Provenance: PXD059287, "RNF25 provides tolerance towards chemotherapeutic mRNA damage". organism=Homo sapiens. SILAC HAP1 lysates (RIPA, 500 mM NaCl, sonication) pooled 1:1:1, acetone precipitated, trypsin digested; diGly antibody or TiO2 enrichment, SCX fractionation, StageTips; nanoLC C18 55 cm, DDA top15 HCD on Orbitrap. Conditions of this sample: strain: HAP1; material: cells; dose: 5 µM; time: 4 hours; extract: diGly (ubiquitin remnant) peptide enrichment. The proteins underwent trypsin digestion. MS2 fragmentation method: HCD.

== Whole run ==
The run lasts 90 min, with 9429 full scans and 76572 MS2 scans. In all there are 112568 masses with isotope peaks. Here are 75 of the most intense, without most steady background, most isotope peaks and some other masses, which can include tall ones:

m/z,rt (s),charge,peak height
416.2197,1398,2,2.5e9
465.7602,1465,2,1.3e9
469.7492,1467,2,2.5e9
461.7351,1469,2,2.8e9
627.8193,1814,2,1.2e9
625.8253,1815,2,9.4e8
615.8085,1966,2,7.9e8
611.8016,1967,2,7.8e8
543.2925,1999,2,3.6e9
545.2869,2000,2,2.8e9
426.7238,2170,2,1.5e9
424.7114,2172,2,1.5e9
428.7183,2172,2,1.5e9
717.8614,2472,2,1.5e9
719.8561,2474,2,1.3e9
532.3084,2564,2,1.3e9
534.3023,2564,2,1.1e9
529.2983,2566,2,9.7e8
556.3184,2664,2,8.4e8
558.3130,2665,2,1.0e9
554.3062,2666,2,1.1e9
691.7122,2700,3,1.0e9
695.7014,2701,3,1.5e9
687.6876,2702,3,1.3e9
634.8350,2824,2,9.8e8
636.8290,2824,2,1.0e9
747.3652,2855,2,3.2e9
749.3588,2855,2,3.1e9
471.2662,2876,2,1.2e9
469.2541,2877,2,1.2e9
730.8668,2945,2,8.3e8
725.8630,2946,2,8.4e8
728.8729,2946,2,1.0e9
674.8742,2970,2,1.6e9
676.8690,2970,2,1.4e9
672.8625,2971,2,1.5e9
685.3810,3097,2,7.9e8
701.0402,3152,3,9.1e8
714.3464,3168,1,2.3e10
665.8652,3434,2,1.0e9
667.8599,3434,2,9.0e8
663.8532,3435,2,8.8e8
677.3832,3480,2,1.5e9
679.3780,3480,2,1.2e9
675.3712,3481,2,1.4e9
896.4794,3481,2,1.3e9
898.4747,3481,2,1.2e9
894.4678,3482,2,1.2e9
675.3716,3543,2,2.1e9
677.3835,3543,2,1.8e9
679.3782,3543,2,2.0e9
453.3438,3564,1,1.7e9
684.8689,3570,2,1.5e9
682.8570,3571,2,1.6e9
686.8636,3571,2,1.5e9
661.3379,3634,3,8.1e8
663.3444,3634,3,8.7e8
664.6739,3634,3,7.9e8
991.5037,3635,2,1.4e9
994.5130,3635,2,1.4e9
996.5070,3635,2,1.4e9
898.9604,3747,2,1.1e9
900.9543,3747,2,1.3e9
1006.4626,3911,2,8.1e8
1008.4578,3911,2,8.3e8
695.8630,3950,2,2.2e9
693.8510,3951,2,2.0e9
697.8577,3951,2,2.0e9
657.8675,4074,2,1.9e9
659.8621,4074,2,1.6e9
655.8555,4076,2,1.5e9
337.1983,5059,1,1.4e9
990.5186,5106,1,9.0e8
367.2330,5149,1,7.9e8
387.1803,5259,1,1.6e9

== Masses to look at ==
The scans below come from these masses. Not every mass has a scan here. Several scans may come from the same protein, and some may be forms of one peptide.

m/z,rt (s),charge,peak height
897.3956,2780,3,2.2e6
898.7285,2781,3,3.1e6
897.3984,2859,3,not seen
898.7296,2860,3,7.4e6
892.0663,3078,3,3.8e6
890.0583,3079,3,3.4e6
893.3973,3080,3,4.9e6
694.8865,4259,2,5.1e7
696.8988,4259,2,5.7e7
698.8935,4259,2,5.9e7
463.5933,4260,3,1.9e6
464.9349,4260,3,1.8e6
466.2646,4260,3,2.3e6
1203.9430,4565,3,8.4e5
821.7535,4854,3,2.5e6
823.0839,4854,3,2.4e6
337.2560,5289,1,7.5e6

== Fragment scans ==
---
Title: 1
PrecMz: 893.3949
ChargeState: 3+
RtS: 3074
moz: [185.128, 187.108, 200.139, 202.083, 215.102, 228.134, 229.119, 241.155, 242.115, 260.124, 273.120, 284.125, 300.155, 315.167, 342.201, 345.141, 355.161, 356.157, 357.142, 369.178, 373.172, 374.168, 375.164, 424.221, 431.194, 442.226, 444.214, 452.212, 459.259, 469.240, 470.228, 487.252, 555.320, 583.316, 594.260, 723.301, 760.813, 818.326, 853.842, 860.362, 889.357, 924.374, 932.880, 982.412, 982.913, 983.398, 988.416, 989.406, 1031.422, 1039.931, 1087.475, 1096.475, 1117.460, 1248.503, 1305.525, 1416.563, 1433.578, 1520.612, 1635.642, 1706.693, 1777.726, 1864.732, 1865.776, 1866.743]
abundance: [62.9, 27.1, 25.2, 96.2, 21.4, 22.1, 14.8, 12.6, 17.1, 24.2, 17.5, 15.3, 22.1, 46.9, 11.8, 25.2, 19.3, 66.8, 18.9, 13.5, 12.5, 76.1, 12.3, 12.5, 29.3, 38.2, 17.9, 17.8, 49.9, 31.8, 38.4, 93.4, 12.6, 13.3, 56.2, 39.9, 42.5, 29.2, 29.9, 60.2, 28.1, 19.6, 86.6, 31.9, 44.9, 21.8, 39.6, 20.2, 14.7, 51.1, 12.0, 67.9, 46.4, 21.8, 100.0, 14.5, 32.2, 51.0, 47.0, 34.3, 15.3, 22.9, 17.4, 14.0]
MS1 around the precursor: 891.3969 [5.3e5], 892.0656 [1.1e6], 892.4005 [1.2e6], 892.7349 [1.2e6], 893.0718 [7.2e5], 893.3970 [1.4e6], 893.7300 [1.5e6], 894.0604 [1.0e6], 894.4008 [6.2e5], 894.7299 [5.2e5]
Call: TASNIIDVSAADSQGMEQHEYMDR[Label:13C(6)15N(4)] (prob. 99%)
Matched peaks:
y10 1305.525
int(SN) 202.083
b5 487.252
y16++ 932.880
b4 374.168
y19++ 1096.475
b4-H2O 356.157
y1 185.128
y6 860.362
y4 594.260
y18++ 1039.931
y12 1520.612
a5 459.259
y13 1635.642
int(SNI) 315.167
y8 1117.460
y17++ isotope 982.913
y12++ 760.813
y5 723.301
y7 988.416
b5-NH3 470.228
y14 1706.693
y11 1433.578
y17++ 982.412
b5-H2O 469.240
y14++ 853.842
y3 431.194
y13++ 818.326
y15++ 889.357
int(VS) 187.108
int(NI-CO) 200.139
int(SAAD) 345.141
b3 260.124
y16 1864.732
int(NI) 228.134
y2 300.155
y9 1248.503
int(DV) 215.102
y16-NH3++ 924.374
b4-NH3 357.142
int(ASN) 273.120
b3-H2O 242.115
y15 1777.726
int(ID) 229.119
y18-NH3++ 1031.422
y11-NH3 1416.563
b6-NH3 583.316
int(DVSA) 373.172
y19-H2O++ 1087.475
int(IID) 342.201

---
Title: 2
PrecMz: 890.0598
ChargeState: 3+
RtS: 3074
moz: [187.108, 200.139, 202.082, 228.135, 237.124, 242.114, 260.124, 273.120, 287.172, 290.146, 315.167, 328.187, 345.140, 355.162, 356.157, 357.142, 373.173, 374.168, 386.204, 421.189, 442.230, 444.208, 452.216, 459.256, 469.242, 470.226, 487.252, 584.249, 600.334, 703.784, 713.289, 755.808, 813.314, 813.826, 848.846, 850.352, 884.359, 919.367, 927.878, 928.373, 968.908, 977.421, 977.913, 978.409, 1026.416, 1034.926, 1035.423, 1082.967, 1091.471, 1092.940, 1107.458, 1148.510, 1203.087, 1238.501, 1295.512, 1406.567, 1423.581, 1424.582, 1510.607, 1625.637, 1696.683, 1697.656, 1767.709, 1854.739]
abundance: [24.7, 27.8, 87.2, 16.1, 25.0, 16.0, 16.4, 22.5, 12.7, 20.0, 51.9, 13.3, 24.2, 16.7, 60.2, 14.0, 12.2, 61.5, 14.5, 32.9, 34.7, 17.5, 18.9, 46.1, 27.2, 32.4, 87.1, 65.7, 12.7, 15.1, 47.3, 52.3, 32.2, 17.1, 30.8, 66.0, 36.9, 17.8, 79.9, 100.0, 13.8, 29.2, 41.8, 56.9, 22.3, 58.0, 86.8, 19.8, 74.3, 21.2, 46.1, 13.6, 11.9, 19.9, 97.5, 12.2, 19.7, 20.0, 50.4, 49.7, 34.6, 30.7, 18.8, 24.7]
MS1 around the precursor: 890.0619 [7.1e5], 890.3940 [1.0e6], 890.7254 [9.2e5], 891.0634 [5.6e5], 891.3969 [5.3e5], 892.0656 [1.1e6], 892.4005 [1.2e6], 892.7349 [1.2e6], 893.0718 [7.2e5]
Against scan 1, the neutral mass is about 10.01 Da lighter. The peaks in common include that scan's b3, b4 and b5. Shifted by that mass: scan 1's y2 to 290.146, y3 to 421.189, y4 to 584.249, y5 to 713.289, y6 to 850.352.
Call: TASNIIDVSAADSQGMEQHEYMDR (prob. 99%)
Matched peaks:
y16++ isotope 928.373
y10 1295.512
int(SN) 202.082
b5 487.252
y18++ isotope 1035.423
y16++ 927.878
y19++ 1091.471
y6 850.352
y4 584.249
b4 374.168
b4-H2O 356.157
y18++ 1034.926
y7 978.409
y12++ 755.808
int(SNI) 315.167
y12 1510.607
y13 1625.637
y5 713.289
a5 459.256
y8 1107.458
y15++ 884.359
y14 1696.683
y3 421.189
b5-NH3 470.226
y13++ 813.314
y14++ 848.846
y17++ 977.421
int(NI-CO) 200.139
b5-H2O 469.242
int(VS) 187.108
y16 1854.739
int(SAAD) 345.140
y2-NH3 273.120
y18-NH3++ 1026.416
y11 isotope 1424.582
y2 290.146
y9 1238.501
y19-NH3++ 1082.967
y11 1423.581
y15 1767.709
y16-NH3++ 919.367
b3 260.124
int(NI) 228.135
b3-H2O 242.114
y11-NH3++ 703.784
int(ASNI) 386.204
b4-NH3 357.142
y17-NH3++ 968.908
int(IDV) 328.187
b6 600.334
int(DVSA) 373.173
y11-NH3 1406.567

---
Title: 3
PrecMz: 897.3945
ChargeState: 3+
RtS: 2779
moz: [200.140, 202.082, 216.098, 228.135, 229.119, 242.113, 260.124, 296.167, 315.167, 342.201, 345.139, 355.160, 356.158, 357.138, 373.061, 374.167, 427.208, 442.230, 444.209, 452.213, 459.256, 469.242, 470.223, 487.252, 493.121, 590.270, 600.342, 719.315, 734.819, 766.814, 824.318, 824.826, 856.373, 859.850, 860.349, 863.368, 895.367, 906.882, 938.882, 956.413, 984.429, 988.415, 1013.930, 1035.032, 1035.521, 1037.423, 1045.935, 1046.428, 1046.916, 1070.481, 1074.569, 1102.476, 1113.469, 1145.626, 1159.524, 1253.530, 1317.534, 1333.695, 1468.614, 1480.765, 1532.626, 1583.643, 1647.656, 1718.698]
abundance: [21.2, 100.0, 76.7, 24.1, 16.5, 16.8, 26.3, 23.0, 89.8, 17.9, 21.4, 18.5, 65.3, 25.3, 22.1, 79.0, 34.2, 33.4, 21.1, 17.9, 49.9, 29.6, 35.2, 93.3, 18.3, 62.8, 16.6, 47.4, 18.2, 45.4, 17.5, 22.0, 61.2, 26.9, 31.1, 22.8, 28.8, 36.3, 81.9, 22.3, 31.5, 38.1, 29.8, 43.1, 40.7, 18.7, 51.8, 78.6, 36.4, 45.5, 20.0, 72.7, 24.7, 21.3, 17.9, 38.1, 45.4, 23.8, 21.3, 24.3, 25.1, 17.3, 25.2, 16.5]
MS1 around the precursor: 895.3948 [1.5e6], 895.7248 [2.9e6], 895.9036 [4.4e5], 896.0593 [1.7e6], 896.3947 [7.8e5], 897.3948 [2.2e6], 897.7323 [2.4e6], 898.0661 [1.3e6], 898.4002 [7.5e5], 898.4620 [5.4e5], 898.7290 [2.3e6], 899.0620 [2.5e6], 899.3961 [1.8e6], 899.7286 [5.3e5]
Compared with scan 2, this peptide measures about 22.00 Da heavier. The peaks in common include scan 2's b3, b4, b5 and b6. Shifted by that mass, divided by the ion's charge: scan 2's y10 to 1317.534, y12 to 1532.626, y12++ to 766.814, y13 to 1647.656, y14 to 1718.698.
Call: TASNIIDVSAADSQGM[Oxidation]EQHEYMDR[Label:13C(6)] (prob. 99%)
Matched peaks:
int(SN) 202.082
b5 487.252
int(SNI) 315.167
y16++ 938.882
b4 374.167
y18++ isotope 1046.428
int(SQ) 216.098
y19++ 1102.476
b4-H2O 356.158
y4 590.270
y6 856.373
y18++ 1045.935
a5 459.256
y5 719.315
y10 1317.534
y12++ 766.814
y10-CH4SO 1253.530
y17++ 988.415
y16-CH4SO++ 906.882
b5-NH3 470.223
y3 427.208
y7 984.429
y14++ isotope 860.349
y18-CH4SO++ 1013.930
b5-H2O 469.242
y15++ 895.367
y14++ 859.850
b3 260.124
b4-NH3 357.138
y13 1647.656
y12 1532.626
y8 1113.469
int(NI) 228.135
y2 296.167
y15-CH4SO++ 863.368
y17-CH4SO++ 956.413
int(SAAD) 345.139
int(NI-CO) 200.140
y18-NH3++ 1037.423
y12-CH4SO++ 734.819
int(IID) 342.201
y13-CH4SO 1583.643
b3-H2O 242.113
b6 600.342
int(ID) 229.119
y14 1718.698

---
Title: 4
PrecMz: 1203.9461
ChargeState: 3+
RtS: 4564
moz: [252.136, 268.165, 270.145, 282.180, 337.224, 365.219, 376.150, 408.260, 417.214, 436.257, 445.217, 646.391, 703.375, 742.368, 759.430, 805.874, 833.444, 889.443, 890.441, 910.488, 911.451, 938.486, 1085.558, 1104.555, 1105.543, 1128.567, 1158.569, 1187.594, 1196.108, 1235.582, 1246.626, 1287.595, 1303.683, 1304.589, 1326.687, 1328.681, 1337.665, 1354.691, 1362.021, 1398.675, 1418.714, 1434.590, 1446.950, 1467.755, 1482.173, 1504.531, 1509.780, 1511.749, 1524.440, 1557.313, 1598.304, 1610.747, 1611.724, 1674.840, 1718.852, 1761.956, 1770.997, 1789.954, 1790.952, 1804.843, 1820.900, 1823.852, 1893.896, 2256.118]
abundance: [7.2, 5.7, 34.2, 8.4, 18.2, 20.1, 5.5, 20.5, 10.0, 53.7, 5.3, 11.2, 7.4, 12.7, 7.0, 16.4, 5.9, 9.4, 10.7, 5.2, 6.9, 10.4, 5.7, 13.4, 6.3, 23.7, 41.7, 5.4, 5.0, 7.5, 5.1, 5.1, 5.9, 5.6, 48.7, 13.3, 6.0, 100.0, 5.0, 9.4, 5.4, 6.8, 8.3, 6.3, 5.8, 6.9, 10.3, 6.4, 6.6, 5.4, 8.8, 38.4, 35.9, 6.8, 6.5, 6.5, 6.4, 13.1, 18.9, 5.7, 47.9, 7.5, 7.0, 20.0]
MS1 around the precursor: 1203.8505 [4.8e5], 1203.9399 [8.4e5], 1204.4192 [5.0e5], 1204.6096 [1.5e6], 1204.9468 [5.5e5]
Call: [Acetyl]-AGVFPYRGPGNPVPGPLAPLPDYMSEEK[GG]LQEK (prob. 90%)
Matched peaks:
b13 1354.691
int(PGPLA) 436.257
y14 1820.900
b11 1158.569
y12 1610.747
b3 270.145
y19++ 1128.567
int(PGPL) 365.219
y19 2256.118
b18 isotope 1790.952
y12++ 805.874
y8 1104.555
b18 1789.954
b8 890.441
b4 417.214
y10 1398.675
int(PLA) 282.180
y9 1235.582
b3-H2O 252.136
y5 759.430
a18 1761.956
b13-NH3 1337.665
b7 833.444
int(GPL) 268.165
int(PDY) 376.150

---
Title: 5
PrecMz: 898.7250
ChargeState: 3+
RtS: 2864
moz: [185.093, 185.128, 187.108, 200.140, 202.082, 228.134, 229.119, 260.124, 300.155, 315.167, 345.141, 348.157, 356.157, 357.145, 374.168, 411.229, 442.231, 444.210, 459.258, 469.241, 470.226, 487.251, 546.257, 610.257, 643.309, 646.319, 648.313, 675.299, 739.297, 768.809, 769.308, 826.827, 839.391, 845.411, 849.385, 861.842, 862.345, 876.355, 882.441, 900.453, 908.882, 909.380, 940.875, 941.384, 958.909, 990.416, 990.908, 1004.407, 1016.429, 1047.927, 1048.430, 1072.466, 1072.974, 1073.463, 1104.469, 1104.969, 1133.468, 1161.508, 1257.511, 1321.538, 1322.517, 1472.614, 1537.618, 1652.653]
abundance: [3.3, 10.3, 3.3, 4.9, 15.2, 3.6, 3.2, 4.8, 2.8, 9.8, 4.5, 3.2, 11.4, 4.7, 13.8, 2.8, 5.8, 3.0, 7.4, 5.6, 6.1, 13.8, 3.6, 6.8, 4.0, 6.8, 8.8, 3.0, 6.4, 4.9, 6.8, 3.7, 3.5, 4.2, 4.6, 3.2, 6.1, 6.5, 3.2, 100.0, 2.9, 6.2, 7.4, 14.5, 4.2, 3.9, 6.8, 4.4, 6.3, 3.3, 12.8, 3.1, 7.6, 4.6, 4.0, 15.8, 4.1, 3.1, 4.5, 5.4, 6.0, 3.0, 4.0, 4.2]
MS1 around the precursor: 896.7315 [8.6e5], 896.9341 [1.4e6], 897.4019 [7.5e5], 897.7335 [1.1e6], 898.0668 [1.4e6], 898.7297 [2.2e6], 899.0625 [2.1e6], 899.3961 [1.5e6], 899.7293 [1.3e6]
Compared with scan 1, this peptide measures about 15.99 Da heavier. Shared peaks include that scan's b3, b4, b5, y1 and y2. Shifted by that mass: scan 1's y4 to 610.257, y5 to 739.297, y6 to 876.355, y7 to 1004.407, y8 to 1133.468.
Call: TASNIIDVSAADSQGMEQHEYM[Oxidation]DR[Label:13C(6)15N(4)] (prob. 99%)
Matched peaks:
y16++ isotope 941.384
b5 487.251
b4 374.168
b4-H2O 356.157
y1 185.128
int(SNI) 315.167
y19-CH4SO++ isotope 1072.974
a5 459.258
y16++ 940.875
y12++ isotope 769.308
y4 610.257
y6 876.355
y5 739.297
y16-CH4SO++ isotope 909.380
y14++ isotope 862.345
b5-NH3 470.226
b5-H2O 469.241
y12++ 768.809
b3 260.124
b4-NH3 357.145
int(SAAD) 345.141
y7 1004.407
y8 1133.468
y19++ 1104.469
y17++ 990.416
y4-CH4SO 546.257
y18++ 1047.927
y14++ 861.842
y19-CH4SO++ 1072.466
y5-CH4SO 675.299
y12-CH4SO 1472.614
y16-CH4SO++ 908.882
y2 300.155

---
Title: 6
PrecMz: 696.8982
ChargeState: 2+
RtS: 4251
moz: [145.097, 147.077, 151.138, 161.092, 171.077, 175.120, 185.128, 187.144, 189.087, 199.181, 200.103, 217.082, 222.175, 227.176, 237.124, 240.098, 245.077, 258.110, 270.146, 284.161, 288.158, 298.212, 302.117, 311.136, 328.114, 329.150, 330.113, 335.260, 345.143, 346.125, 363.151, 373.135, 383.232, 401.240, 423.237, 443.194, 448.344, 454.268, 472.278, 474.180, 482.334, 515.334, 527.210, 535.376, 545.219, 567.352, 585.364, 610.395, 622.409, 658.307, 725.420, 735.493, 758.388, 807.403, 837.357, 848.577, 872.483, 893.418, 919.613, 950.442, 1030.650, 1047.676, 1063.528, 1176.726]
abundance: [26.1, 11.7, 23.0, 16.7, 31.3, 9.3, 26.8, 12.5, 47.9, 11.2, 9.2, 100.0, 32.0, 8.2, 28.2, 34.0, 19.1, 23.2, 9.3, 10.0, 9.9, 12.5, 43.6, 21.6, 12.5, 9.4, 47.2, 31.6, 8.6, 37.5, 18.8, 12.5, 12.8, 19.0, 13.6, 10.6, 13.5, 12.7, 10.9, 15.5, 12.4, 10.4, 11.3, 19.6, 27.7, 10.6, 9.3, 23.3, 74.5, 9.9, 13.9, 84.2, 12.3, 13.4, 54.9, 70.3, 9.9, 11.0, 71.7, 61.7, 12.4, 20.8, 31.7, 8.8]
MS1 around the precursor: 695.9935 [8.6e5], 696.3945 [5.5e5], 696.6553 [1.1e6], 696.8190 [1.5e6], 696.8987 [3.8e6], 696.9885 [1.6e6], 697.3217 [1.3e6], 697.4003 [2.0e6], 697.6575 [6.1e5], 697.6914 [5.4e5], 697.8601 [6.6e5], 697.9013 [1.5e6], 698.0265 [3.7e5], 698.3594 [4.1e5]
Call: TDEQALLSSILAK[Label:2H(4)] (prob. 99%)
Matched peaks:
b2 217.082
y7 735.493
y6 622.409
y9 919.613
y8 848.577
a2 189.087
b3 346.125
int(EQ-H2O) 240.098
y2 222.175
y3 335.260
b5 545.219
int(AL) 185.128
int(EQ) 258.110
y1 151.138
y10 1047.676
y5 535.376
int(DE) 245.077
int(LLSS) 401.240
b4 474.180
y4 448.344
int(ALL) 298.212
int(DEQ) 373.135
b3-H2O 328.114
y10-NH3 1030.650
b5-H2O 527.210
int(LL-CO) 199.181
y10-H2O++ 515.334
b6 658.307
int(LSS) 288.158
int(LSS-H2O) 270.146
int(QA) 200.103
y11 1176.726
int(LL) 227.176

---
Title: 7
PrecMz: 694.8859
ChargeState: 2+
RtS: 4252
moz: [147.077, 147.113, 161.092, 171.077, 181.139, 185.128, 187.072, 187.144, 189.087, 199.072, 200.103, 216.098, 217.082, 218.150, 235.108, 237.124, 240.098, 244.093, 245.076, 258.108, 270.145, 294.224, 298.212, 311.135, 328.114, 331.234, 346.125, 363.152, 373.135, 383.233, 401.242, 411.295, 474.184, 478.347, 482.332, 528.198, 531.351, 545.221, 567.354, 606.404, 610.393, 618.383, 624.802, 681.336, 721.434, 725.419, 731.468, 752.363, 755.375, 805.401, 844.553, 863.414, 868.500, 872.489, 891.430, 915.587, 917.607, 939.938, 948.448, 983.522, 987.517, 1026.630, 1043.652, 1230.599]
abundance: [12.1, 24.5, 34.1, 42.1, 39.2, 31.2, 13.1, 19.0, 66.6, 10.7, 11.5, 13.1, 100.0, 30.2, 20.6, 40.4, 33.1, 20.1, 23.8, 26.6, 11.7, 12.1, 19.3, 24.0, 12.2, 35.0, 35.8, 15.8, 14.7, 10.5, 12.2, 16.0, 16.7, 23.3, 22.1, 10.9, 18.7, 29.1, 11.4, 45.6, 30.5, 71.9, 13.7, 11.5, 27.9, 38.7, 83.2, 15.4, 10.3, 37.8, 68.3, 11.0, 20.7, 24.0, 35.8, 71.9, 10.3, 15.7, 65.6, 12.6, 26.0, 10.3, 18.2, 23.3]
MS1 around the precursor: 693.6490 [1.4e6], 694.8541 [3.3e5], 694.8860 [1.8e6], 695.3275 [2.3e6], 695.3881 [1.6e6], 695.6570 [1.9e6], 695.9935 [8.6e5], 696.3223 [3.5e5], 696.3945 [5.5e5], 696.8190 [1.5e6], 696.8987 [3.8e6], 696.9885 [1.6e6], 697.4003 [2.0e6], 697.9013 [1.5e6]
Compared with scan 6, the neutral mass is about 4.02 Da lighter. Shared peaks include scan 6's b2, b3, b4 and b5. Shifted by that mass: that scan's y1 to 147.113, y2 to 218.150, y3 to 331.234, y5 to 531.351, y6 to 618.383.
Call: TDEQALLSSILAK (prob. 99%)
Matched peaks:
b2 217.082
y7 731.468
y6 618.383
y9 915.587
y8 844.553
a2 189.087
b3 346.125
y3 331.234
int(EQ-H2O) 240.098
int(AL) 185.128
y2 218.150
b5 545.221
int(EQ) 258.108
y1 147.113
int(DE) 245.076
int(ALL) 298.212
y5 531.351
y10 1043.652
b4 474.184
int(DEQ) 373.135
int(LLSS) 401.242
b3-H2O 328.114
int(QA) 200.103
b5-NH3 528.198
b2-H2O 199.072
y10-NH3 1026.630

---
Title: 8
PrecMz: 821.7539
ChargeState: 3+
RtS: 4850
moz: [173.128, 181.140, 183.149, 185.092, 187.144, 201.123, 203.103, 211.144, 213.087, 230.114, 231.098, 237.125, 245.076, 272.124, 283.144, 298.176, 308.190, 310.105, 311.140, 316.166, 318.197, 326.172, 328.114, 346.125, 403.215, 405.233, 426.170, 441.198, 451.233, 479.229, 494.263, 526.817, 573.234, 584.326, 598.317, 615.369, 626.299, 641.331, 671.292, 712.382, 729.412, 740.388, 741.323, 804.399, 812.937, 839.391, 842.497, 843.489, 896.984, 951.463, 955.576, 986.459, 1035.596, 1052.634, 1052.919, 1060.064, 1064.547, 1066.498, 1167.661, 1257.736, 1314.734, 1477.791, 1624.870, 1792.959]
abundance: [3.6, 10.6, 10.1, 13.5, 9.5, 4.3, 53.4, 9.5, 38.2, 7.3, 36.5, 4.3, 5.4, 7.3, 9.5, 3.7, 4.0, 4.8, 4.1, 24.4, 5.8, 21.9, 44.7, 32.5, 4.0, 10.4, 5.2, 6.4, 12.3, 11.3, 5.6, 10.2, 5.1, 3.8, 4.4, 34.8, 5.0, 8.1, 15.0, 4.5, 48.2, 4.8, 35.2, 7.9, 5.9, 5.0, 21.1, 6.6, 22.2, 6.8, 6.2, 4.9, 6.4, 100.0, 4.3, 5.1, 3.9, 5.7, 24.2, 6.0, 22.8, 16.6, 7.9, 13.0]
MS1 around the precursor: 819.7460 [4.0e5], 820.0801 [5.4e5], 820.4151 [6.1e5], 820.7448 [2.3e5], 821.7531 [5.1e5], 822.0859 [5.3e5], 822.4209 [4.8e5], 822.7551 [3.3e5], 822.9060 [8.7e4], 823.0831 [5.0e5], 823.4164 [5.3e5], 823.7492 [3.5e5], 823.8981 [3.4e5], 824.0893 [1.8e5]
Call: TEDPDLPAFYFDPLINPISHR[Label:13C(6)] (prob. 99%)
Matched peaks:
y9 1052.634
a2 203.103
y6 729.412
b3-H2O 328.114
b2-H2O 213.087
b2 231.098
int(PAFYFD) 741.323
y5 615.369
b3 346.125
int(PAF) 316.166
y10 1167.661
y11 1314.734
y15++ 896.984
int(PDL) 326.172
y7 842.497
y12 1477.791
b6 671.292
y15 1792.959
int(PAFY) 479.229
y1 181.140
y3 405.233
y9++ 526.817
int(LP-CO) 183.149
int(FY-CO) 283.144
int(LP) 211.144
int(PDLPAF) 641.331
y13 1624.870
int(DPDL) 441.198
y9-NH3 1035.596
y8 955.576
y13++ 812.937
y2 318.197
int(PDLPA) 494.263
int(ED) 245.076
int(YFD) 426.170
int(FYFD) 573.234
int(PAFYF) 626.299
b8 839.391
b9 986.459
y6-NH3 712.382
int(IS) 201.123
int(FY) 311.140
y5++ 308.190
y10++ 584.326
int(PIS) 298.176
int(IS-CO) 173.128

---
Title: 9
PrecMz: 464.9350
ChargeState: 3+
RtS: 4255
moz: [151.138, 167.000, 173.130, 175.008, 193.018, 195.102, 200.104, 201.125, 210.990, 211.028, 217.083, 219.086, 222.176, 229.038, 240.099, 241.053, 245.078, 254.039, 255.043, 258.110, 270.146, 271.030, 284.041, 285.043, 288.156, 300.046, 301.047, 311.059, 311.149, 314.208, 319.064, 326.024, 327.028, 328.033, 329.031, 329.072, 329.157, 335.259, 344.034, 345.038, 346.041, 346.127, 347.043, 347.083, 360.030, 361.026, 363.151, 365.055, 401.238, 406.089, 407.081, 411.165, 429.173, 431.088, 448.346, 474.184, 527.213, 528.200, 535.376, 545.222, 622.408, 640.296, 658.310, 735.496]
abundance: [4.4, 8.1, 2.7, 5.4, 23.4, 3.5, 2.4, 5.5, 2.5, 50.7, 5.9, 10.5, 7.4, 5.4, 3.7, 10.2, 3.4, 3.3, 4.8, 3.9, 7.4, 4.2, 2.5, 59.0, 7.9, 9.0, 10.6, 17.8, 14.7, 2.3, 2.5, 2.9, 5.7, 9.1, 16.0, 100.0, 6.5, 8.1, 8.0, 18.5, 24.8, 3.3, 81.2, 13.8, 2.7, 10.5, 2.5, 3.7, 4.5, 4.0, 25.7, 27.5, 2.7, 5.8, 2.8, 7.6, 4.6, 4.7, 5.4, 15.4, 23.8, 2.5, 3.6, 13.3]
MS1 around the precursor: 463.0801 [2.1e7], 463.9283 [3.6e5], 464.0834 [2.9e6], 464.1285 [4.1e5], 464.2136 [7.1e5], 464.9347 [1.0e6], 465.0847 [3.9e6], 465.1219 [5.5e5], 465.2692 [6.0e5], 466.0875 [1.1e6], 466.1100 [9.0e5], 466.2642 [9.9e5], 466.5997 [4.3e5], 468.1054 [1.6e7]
Same neutral mass as scan 6, in a different charge state and at about the same time. Recurring here: that scan's b6, y1, y2, y3, y4, y5, y6 and y7.
Call: TDEQALLSSILAK[Label:2H(4)] (prob. 90%)
Matched peaks:
y6 622.408
b5 545.222
y7 735.496
y3 335.259
b4 474.184
y2 222.176
b2 217.083
y5 535.376
b5-NH3 528.200
b5-H2O 527.213
y1 151.138
b6 658.310
b3 346.127
y4 448.346
b6-H2O 640.296

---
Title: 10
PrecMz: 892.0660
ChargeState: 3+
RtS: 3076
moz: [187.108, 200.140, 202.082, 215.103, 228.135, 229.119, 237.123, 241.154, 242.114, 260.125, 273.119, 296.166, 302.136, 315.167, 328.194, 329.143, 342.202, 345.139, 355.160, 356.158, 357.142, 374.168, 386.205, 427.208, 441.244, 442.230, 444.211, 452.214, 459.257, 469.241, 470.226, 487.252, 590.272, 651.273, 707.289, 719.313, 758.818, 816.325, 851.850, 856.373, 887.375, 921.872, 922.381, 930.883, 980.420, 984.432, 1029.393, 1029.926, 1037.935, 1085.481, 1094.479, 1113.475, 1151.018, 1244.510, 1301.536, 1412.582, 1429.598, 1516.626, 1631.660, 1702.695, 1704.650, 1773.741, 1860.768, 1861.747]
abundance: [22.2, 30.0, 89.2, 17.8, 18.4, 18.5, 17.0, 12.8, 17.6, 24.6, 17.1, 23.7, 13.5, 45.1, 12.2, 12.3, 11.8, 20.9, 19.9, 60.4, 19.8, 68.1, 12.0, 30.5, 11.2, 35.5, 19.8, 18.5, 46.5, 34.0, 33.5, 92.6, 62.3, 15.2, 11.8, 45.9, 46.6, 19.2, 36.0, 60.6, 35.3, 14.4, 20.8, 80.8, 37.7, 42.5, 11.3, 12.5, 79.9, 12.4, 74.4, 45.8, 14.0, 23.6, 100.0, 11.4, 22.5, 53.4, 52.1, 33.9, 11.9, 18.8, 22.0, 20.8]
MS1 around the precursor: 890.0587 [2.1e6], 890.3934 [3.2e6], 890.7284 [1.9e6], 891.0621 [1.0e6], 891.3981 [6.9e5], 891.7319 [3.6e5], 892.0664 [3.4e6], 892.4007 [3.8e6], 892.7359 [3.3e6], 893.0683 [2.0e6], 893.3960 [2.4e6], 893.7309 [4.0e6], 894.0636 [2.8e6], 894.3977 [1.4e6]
Relative to scan 2, the neutral mass is about 6.02 Da heavier. Shared peaks include scan 2's b3, b4 and b5. Shifted by that mass: that scan's y2 to 296.166, y3 to 427.208, y4 to 590.272, y5 to 719.313, y6 to 856.373.
Call: TASNIIDVSAADSQGMEQHEYMDR[Label:13C(6)] (prob. 99%)
Matched peaks:
y10 1301.536
b5 487.252
int(SN) 202.082
y16++ 930.883
y18++ 1037.935
y19++ 1094.479
b4 374.168
y4 590.272
y6 856.373
b4-H2O 356.158
y12 1516.626
y13 1631.660
y12++ 758.818
a5 459.257
y5 719.313
y8 1113.475
int(SNI) 315.167
y7 984.432
y17++ 980.420
y14++ 851.850
y15++ 887.375
b5-H2O 469.241
y14 1702.695
b5-NH3 470.226
y3 427.208
int(NI-CO) 200.140
b3 260.125
y2 296.166
y9 1244.510
y11 1429.598
int(VS) 187.108
y16 1860.768
int(SAAD) 345.139
y16-H2O++ isotope 922.381
b4-NH3 357.142
y13++ 816.325
y15 1773.741
int(ID) 229.119
int(NI) 228.135
int(DV) 215.103
b3-H2O 242.114
int(ASN) 273.119
y10++ 651.273
y16-H2O++ 921.872
y20++ 1151.018
int(DVS) 302.136
int(ASNI) 386.205
int(IID) 342.202
y11-NH3 1412.582

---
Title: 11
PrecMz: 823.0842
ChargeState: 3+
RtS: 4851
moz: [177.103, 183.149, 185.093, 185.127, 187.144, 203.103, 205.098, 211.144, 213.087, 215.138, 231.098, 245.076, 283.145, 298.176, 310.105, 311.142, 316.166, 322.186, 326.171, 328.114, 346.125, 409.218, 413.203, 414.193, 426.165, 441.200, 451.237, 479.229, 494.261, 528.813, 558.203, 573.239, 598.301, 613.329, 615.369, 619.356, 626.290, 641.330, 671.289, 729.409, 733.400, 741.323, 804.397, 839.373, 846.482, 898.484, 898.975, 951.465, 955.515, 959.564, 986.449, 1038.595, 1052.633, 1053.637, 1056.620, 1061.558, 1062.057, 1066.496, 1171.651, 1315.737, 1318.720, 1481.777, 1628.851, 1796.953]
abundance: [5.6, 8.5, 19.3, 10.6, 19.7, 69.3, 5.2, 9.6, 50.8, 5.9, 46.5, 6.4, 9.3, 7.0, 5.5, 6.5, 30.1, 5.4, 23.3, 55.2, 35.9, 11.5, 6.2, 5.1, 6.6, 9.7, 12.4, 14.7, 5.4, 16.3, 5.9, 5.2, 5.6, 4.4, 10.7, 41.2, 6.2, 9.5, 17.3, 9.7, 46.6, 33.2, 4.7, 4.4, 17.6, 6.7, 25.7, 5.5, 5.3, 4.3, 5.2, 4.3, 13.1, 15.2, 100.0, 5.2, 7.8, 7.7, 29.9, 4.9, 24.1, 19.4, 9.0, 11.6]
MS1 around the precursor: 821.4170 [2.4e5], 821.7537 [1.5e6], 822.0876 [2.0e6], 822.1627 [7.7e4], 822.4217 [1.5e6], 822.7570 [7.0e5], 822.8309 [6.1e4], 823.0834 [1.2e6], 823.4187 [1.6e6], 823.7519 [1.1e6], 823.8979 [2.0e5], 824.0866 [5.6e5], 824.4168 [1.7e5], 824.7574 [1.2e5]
Compared with scan 8, this peptide measures about 3.99 Da heavier. Shared peaks include that scan's b2, b3, b6, b8 and b9. Moved by the same mass: that scan's y1 to 185.127, y2 to 322.186, y3 to 409.218, y5 to 619.356, y6 to 733.400.
Call: TEDPDLPAFYFDPLINPISHR[Label:13C(6)15N(4)] (prob. 90%)
Matched peaks:
y9 1056.620
a2 203.103
b3-H2O 328.114
b2-H2O 213.087
y6 733.400
b2 231.098
y5 619.356
b3 346.125
int(PAFYFD) 741.323
int(PAF) 316.166
y10 1171.651
y15++ 898.975
y11 1318.720
int(PDL) 326.171
y12 1481.777
y7 846.482
b6 671.289
y9++ 528.813
int(PAFY) 479.229
y15 1796.953
y3 409.218
y1 185.127
int(DPDL) 441.200
int(LP) 211.144
int(PDLPAF) 641.330
int(FY-CO) 283.145
y13 1628.851
int(LP-CO) 183.149
y18++ isotope 1062.057
int(PIS) 298.176
int(YFD) 426.165
int(FY) 311.142
int(ED) 245.076
b5 558.203
int(PDLPA) 494.261
y2 322.186
y16++ 955.515
y18++ 1061.558
b9 986.449
int(FYFD) 573.239
b8 839.373
y8 959.564

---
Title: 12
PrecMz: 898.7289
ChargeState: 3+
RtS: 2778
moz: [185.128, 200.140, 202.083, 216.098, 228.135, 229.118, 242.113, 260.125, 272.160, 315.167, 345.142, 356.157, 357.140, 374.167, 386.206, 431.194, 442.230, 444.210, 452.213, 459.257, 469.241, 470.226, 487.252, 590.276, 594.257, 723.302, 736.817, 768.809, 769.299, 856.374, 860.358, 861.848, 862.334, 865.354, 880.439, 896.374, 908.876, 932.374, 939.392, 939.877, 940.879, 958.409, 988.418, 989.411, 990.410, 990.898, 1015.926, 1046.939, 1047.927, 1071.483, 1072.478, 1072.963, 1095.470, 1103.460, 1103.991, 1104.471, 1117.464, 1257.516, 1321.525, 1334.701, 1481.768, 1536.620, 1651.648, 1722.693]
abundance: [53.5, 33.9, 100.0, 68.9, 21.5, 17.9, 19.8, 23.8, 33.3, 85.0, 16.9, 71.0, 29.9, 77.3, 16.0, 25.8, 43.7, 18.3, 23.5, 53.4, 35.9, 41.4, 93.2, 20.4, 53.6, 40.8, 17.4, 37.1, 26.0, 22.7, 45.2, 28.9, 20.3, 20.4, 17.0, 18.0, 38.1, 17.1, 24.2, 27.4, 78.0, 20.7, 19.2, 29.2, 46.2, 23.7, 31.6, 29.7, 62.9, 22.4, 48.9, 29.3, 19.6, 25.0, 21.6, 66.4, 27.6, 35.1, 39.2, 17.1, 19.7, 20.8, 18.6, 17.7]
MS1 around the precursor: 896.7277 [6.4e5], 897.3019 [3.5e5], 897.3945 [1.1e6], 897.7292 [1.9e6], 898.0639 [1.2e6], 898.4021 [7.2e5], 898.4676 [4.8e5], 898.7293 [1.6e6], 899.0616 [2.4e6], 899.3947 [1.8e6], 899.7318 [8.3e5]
Same precursor as scan 5. A modification may sit on another residue here, which would move the fragments between the two sites. Recurring here: scan 5's b5, y1, y12++, y14++, y16++, y17++, y18++ and y19++.
Call: TASNIIDVSAADSQGM[Oxidation]EQHEYMDR[Label:13C(6)15N(4)] (prob. 99%)
Matched peaks:
int(SN) 202.083
b5 487.252
int(SNI) 315.167
y16++ 940.879
b4 374.167
b4-H2O 356.157
y3++ 216.098
y19++ 1104.471
y18++ 1047.927
y4 594.257
y1 185.128
a5 459.257
y17++ 990.410
y6 860.358
b5-NH3 470.226
y5 723.302
y10 1321.525
y16-CH4SO++ 908.876
y12++ 768.809
b5-H2O 469.241
y10-CH4SO 1257.516
int(NI-CO) 200.140
y18-CH4SO++ 1015.926
b4-NH3 357.140
y14++ 861.848
y8 1117.464
y3 431.194
b3 260.125
int(NI) 228.135
y12 1536.620
y17-CH4SO++ 958.409
b3-H2O 242.113
y19-H2O++ 1095.470
y7 988.418
y13 1651.648
int(ID) 229.118
y14 1722.693
y16-NH3++ 932.374
int(SAAD) 345.142
int(ASNI) 386.206

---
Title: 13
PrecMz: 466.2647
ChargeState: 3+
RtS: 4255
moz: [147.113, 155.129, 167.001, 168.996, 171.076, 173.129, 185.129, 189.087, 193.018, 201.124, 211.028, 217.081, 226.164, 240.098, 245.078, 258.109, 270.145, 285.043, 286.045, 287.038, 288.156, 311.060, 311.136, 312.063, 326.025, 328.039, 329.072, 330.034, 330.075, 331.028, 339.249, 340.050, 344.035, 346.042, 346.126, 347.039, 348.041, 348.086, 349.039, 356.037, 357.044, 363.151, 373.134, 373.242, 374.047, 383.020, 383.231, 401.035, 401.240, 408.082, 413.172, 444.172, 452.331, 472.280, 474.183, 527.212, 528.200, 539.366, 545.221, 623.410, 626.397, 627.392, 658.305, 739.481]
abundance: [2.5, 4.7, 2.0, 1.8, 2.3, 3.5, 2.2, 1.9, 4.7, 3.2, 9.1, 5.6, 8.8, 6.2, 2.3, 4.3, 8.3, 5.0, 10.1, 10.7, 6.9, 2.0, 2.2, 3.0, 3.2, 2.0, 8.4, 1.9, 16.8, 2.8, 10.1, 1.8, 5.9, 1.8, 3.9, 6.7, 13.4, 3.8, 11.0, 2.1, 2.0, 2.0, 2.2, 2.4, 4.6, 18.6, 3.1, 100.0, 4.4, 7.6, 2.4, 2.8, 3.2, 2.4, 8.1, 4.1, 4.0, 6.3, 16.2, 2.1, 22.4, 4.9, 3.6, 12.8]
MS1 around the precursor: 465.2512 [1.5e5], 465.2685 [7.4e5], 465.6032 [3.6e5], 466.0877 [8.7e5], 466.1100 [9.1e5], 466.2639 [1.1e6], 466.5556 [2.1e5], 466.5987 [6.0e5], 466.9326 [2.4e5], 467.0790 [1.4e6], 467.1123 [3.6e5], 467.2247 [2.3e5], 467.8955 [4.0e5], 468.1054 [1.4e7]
Compared with scan 7, the neutral mass is about 8.02 Da heavier. Recurring here: scan 7's b2, b3, b4 and b5. Shifted by that mass: that scan's y1 to 155.129, y2 to 226.164, y3 to 339.249, y5 to 539.366, y6 to 626.397.
Call: TDEQALLSSILAK[Label:13C(6)15N(2)] (prob. 99%)
Matched peaks:
y6 626.397
b5 545.221
y7 739.481
y3 339.249
y2 226.164
int(LSS-H2O) 270.145
b4 474.183
int(LSS) 288.156
y5 539.366
b2 217.081
y1 155.129
int(LLSS) 401.240
b5-H2O 527.212
b5-NH3 528.200
b3 346.126
b6 658.305
y4 452.331
int(DEQA) 444.172
int(DEQ) 373.134
a2 189.087

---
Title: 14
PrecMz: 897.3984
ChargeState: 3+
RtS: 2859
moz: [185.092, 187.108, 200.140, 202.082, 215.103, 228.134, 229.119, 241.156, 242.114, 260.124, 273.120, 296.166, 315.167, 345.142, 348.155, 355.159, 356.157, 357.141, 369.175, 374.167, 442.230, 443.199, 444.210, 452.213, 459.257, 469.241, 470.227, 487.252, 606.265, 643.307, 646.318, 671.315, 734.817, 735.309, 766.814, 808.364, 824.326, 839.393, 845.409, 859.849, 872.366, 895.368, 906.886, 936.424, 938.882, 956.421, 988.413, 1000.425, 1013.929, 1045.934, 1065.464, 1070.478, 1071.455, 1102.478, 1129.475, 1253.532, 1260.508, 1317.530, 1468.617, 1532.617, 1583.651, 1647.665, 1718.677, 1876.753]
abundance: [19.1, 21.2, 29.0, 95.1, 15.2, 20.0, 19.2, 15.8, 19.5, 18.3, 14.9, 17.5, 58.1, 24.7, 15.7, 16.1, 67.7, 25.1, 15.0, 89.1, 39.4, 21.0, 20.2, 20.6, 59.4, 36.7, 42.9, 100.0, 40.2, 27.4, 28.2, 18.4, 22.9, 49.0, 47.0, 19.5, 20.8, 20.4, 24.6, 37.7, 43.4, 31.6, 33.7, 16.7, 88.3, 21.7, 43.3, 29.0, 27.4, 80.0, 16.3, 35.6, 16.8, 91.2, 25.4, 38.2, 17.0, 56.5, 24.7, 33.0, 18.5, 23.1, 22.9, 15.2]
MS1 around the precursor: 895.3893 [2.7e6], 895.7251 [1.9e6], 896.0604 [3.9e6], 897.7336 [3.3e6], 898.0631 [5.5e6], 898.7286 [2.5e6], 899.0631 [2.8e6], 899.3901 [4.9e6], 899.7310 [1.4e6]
Same precursor as scan 3. A modification may sit on another residue here, which would move the fragments between the two sites. Shared peaks include scan 3's y12++, y14, y14++, y15++, y16++, y17++, y18++ and y19++.
Call: TASNIIDVSAADSQGMEQHEYM[Oxidation]DR[Label:13C(6)] (prob. 99%)
Matched peaks:
b5 487.252
int(SN) 202.082
y19++ 1102.478
b4 374.167
y16++ 938.882
y18++ 1045.934
b4-H2O 356.157
a5 459.257
int(SNI) 315.167
y10 1317.530
y5 735.309
y12++ 766.814
y6 872.366
y17++ 988.413
b5-NH3 470.227
y4 606.265
y10-CH4SO 1253.532
y14++ 859.849
b5-H2O 469.241
y19-CH4SO++ 1070.478
y16-CH4SO++ 906.886
y12 1532.617
y15++ 895.368
y7 1000.425
int(NI-CO) 200.140
y18-CH4SO++ 1013.929
y8 1129.475
b4-NH3 357.141
int(SAAD) 345.142
y12-CH4SO 1468.617
y12-CH4SO++ 734.817
y14 1718.677
y17-CH4SO++ 956.421
int(VS) 187.108
y3 443.199
y13++ 824.326
int(NI) 228.134
y6-CH4SO 808.364
b3-H2O 242.114
int(ID) 229.119
y13-CH4SO 1583.651
b3 260.124
y2 296.166
y9 1260.508
y7-CH4SO 936.424
y8-CH4SO 1065.464
int(DV) 215.103
y16 1876.753
int(ASN) 273.120

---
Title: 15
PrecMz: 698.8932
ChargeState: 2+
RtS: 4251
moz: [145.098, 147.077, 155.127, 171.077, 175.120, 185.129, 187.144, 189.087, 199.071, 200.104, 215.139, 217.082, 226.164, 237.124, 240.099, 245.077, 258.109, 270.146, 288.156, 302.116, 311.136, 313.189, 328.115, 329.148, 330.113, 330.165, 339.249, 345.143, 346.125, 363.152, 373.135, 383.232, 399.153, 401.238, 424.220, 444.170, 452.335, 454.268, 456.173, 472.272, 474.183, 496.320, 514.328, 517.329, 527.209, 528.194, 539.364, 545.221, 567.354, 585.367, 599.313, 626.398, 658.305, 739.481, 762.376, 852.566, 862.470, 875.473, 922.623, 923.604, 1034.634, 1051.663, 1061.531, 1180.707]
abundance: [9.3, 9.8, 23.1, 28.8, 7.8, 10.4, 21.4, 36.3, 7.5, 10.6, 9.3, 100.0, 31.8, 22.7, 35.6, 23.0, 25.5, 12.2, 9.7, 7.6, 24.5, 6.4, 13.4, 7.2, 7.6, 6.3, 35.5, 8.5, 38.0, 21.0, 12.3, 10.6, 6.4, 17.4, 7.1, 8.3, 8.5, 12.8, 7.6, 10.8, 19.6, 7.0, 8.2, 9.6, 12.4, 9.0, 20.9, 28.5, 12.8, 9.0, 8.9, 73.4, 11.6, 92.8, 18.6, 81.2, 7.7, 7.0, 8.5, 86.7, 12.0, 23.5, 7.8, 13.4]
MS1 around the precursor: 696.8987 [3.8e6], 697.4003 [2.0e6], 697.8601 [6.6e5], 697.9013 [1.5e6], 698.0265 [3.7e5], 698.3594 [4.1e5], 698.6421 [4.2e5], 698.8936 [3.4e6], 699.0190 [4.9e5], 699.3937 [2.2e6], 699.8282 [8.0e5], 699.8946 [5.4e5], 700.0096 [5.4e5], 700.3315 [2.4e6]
The same neutral mass as scan 13, at another charge and at about the same time. Recurring here: that scan's b6, y1, y2, y3, y4, y5, y6 and y7.
Call: TDEQALLSSILAK[Label:13C(6)15N(2)] (prob. 99%)
Matched peaks:
b2 217.082
y7 739.481
y9 923.604
y8 852.566
y6 626.398
b3 346.125
a2 189.087
int(EQ-H2O) 240.099
y3 339.249
y2 226.164
b5 545.221
int(EQ) 258.109
int(EQA-H2O) 311.136
y10 1051.663
y1 155.127
int(DE) 245.077
y5 539.364
b4 474.183
int(LLSS) 401.238
y11 1180.707
b3-H2O 328.115
b5-H2O 527.209
int(DEQ) 373.135
int(LSS-H2O) 270.146
y10-NH3 1034.634
b6 658.305
int(QA) 200.104
int(AL) 185.129
int(LSS) 288.156
y10-H2O++ 517.329
b5-NH3 528.194
y4 452.335
int(DEQA) 444.170
b4-H2O 456.173
b2-H2O 199.071
int(EQA) 329.148
int(QAL) 313.189

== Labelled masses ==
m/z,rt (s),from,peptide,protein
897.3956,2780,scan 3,TASNIIDVSAADSQGM[Oxidation]EQHEYMDR[Label:13C(6)],LAMTOR1
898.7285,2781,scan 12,TASNIIDVSAADSQGM[Oxidation]EQHEYMDR[Label:13C(6)15N(4)],LAMTOR1
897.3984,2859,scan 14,TASNIIDVSAADSQGMEQHEYM[Oxidation]DR[Label:13C(6)],LAMTOR1
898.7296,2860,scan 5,TASNIIDVSAADSQGMEQHEYM[Oxidation]DR[Label:13C(6)15N(4)],LAMTOR1
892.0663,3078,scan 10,TASNIIDVSAADSQGMEQHEYMDR[Label:13C(6)],LAMTOR1
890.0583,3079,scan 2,TASNIIDVSAADSQGMEQHEYMDR,LAMTOR1
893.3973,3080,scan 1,TASNIIDVSAADSQGMEQHEYMDR[Label:13C(6)15N(4)],LAMTOR1
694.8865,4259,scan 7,TDEQALLSSILAK,LAMTOR1
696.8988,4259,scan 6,TDEQALLSSILAK[Label:2H(4)],LAMTOR1
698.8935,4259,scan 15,TDEQALLSSILAK[Label:13C(6)15N(2)],LAMTOR1
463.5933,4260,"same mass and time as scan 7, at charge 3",TDEQALLSSILAK,LAMTOR1
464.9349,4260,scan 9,TDEQALLSSILAK[Label:2H(4)],LAMTOR1
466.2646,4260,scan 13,TDEQALLSSILAK[Label:13C(6)15N(2)],LAMTOR1
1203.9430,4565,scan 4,[Acetyl]-AGVFPYRGPGNPVPGPLAPLPDYMSEEK[GG]LQEK,PRPF8
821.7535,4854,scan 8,TEDPDLPAFYFDPLINPISHR[Label:13C(6)],PRPF8
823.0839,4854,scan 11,TEDPDLPAFYFDPLINPISHR[Label:13C(6)15N(4)],PRPF8
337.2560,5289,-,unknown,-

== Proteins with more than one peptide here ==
- Scans 1, 2, 3, 5, 6, 7, 9, 10, 12, 13, 14 and 15: 2 peptides of Ragulator complex protein LAMTOR1 (LAMTOR1, Q6IAA8). These scans cover residues 48-84 of its 161 residues.
- Scans 4, 8 and 11: 2 peptides of Pre-mRNA-processing-splicing factor 8 (PRPF8, Q6P2Q9). These scans cover residues 2-33 and 342-362 of its 2335 residues.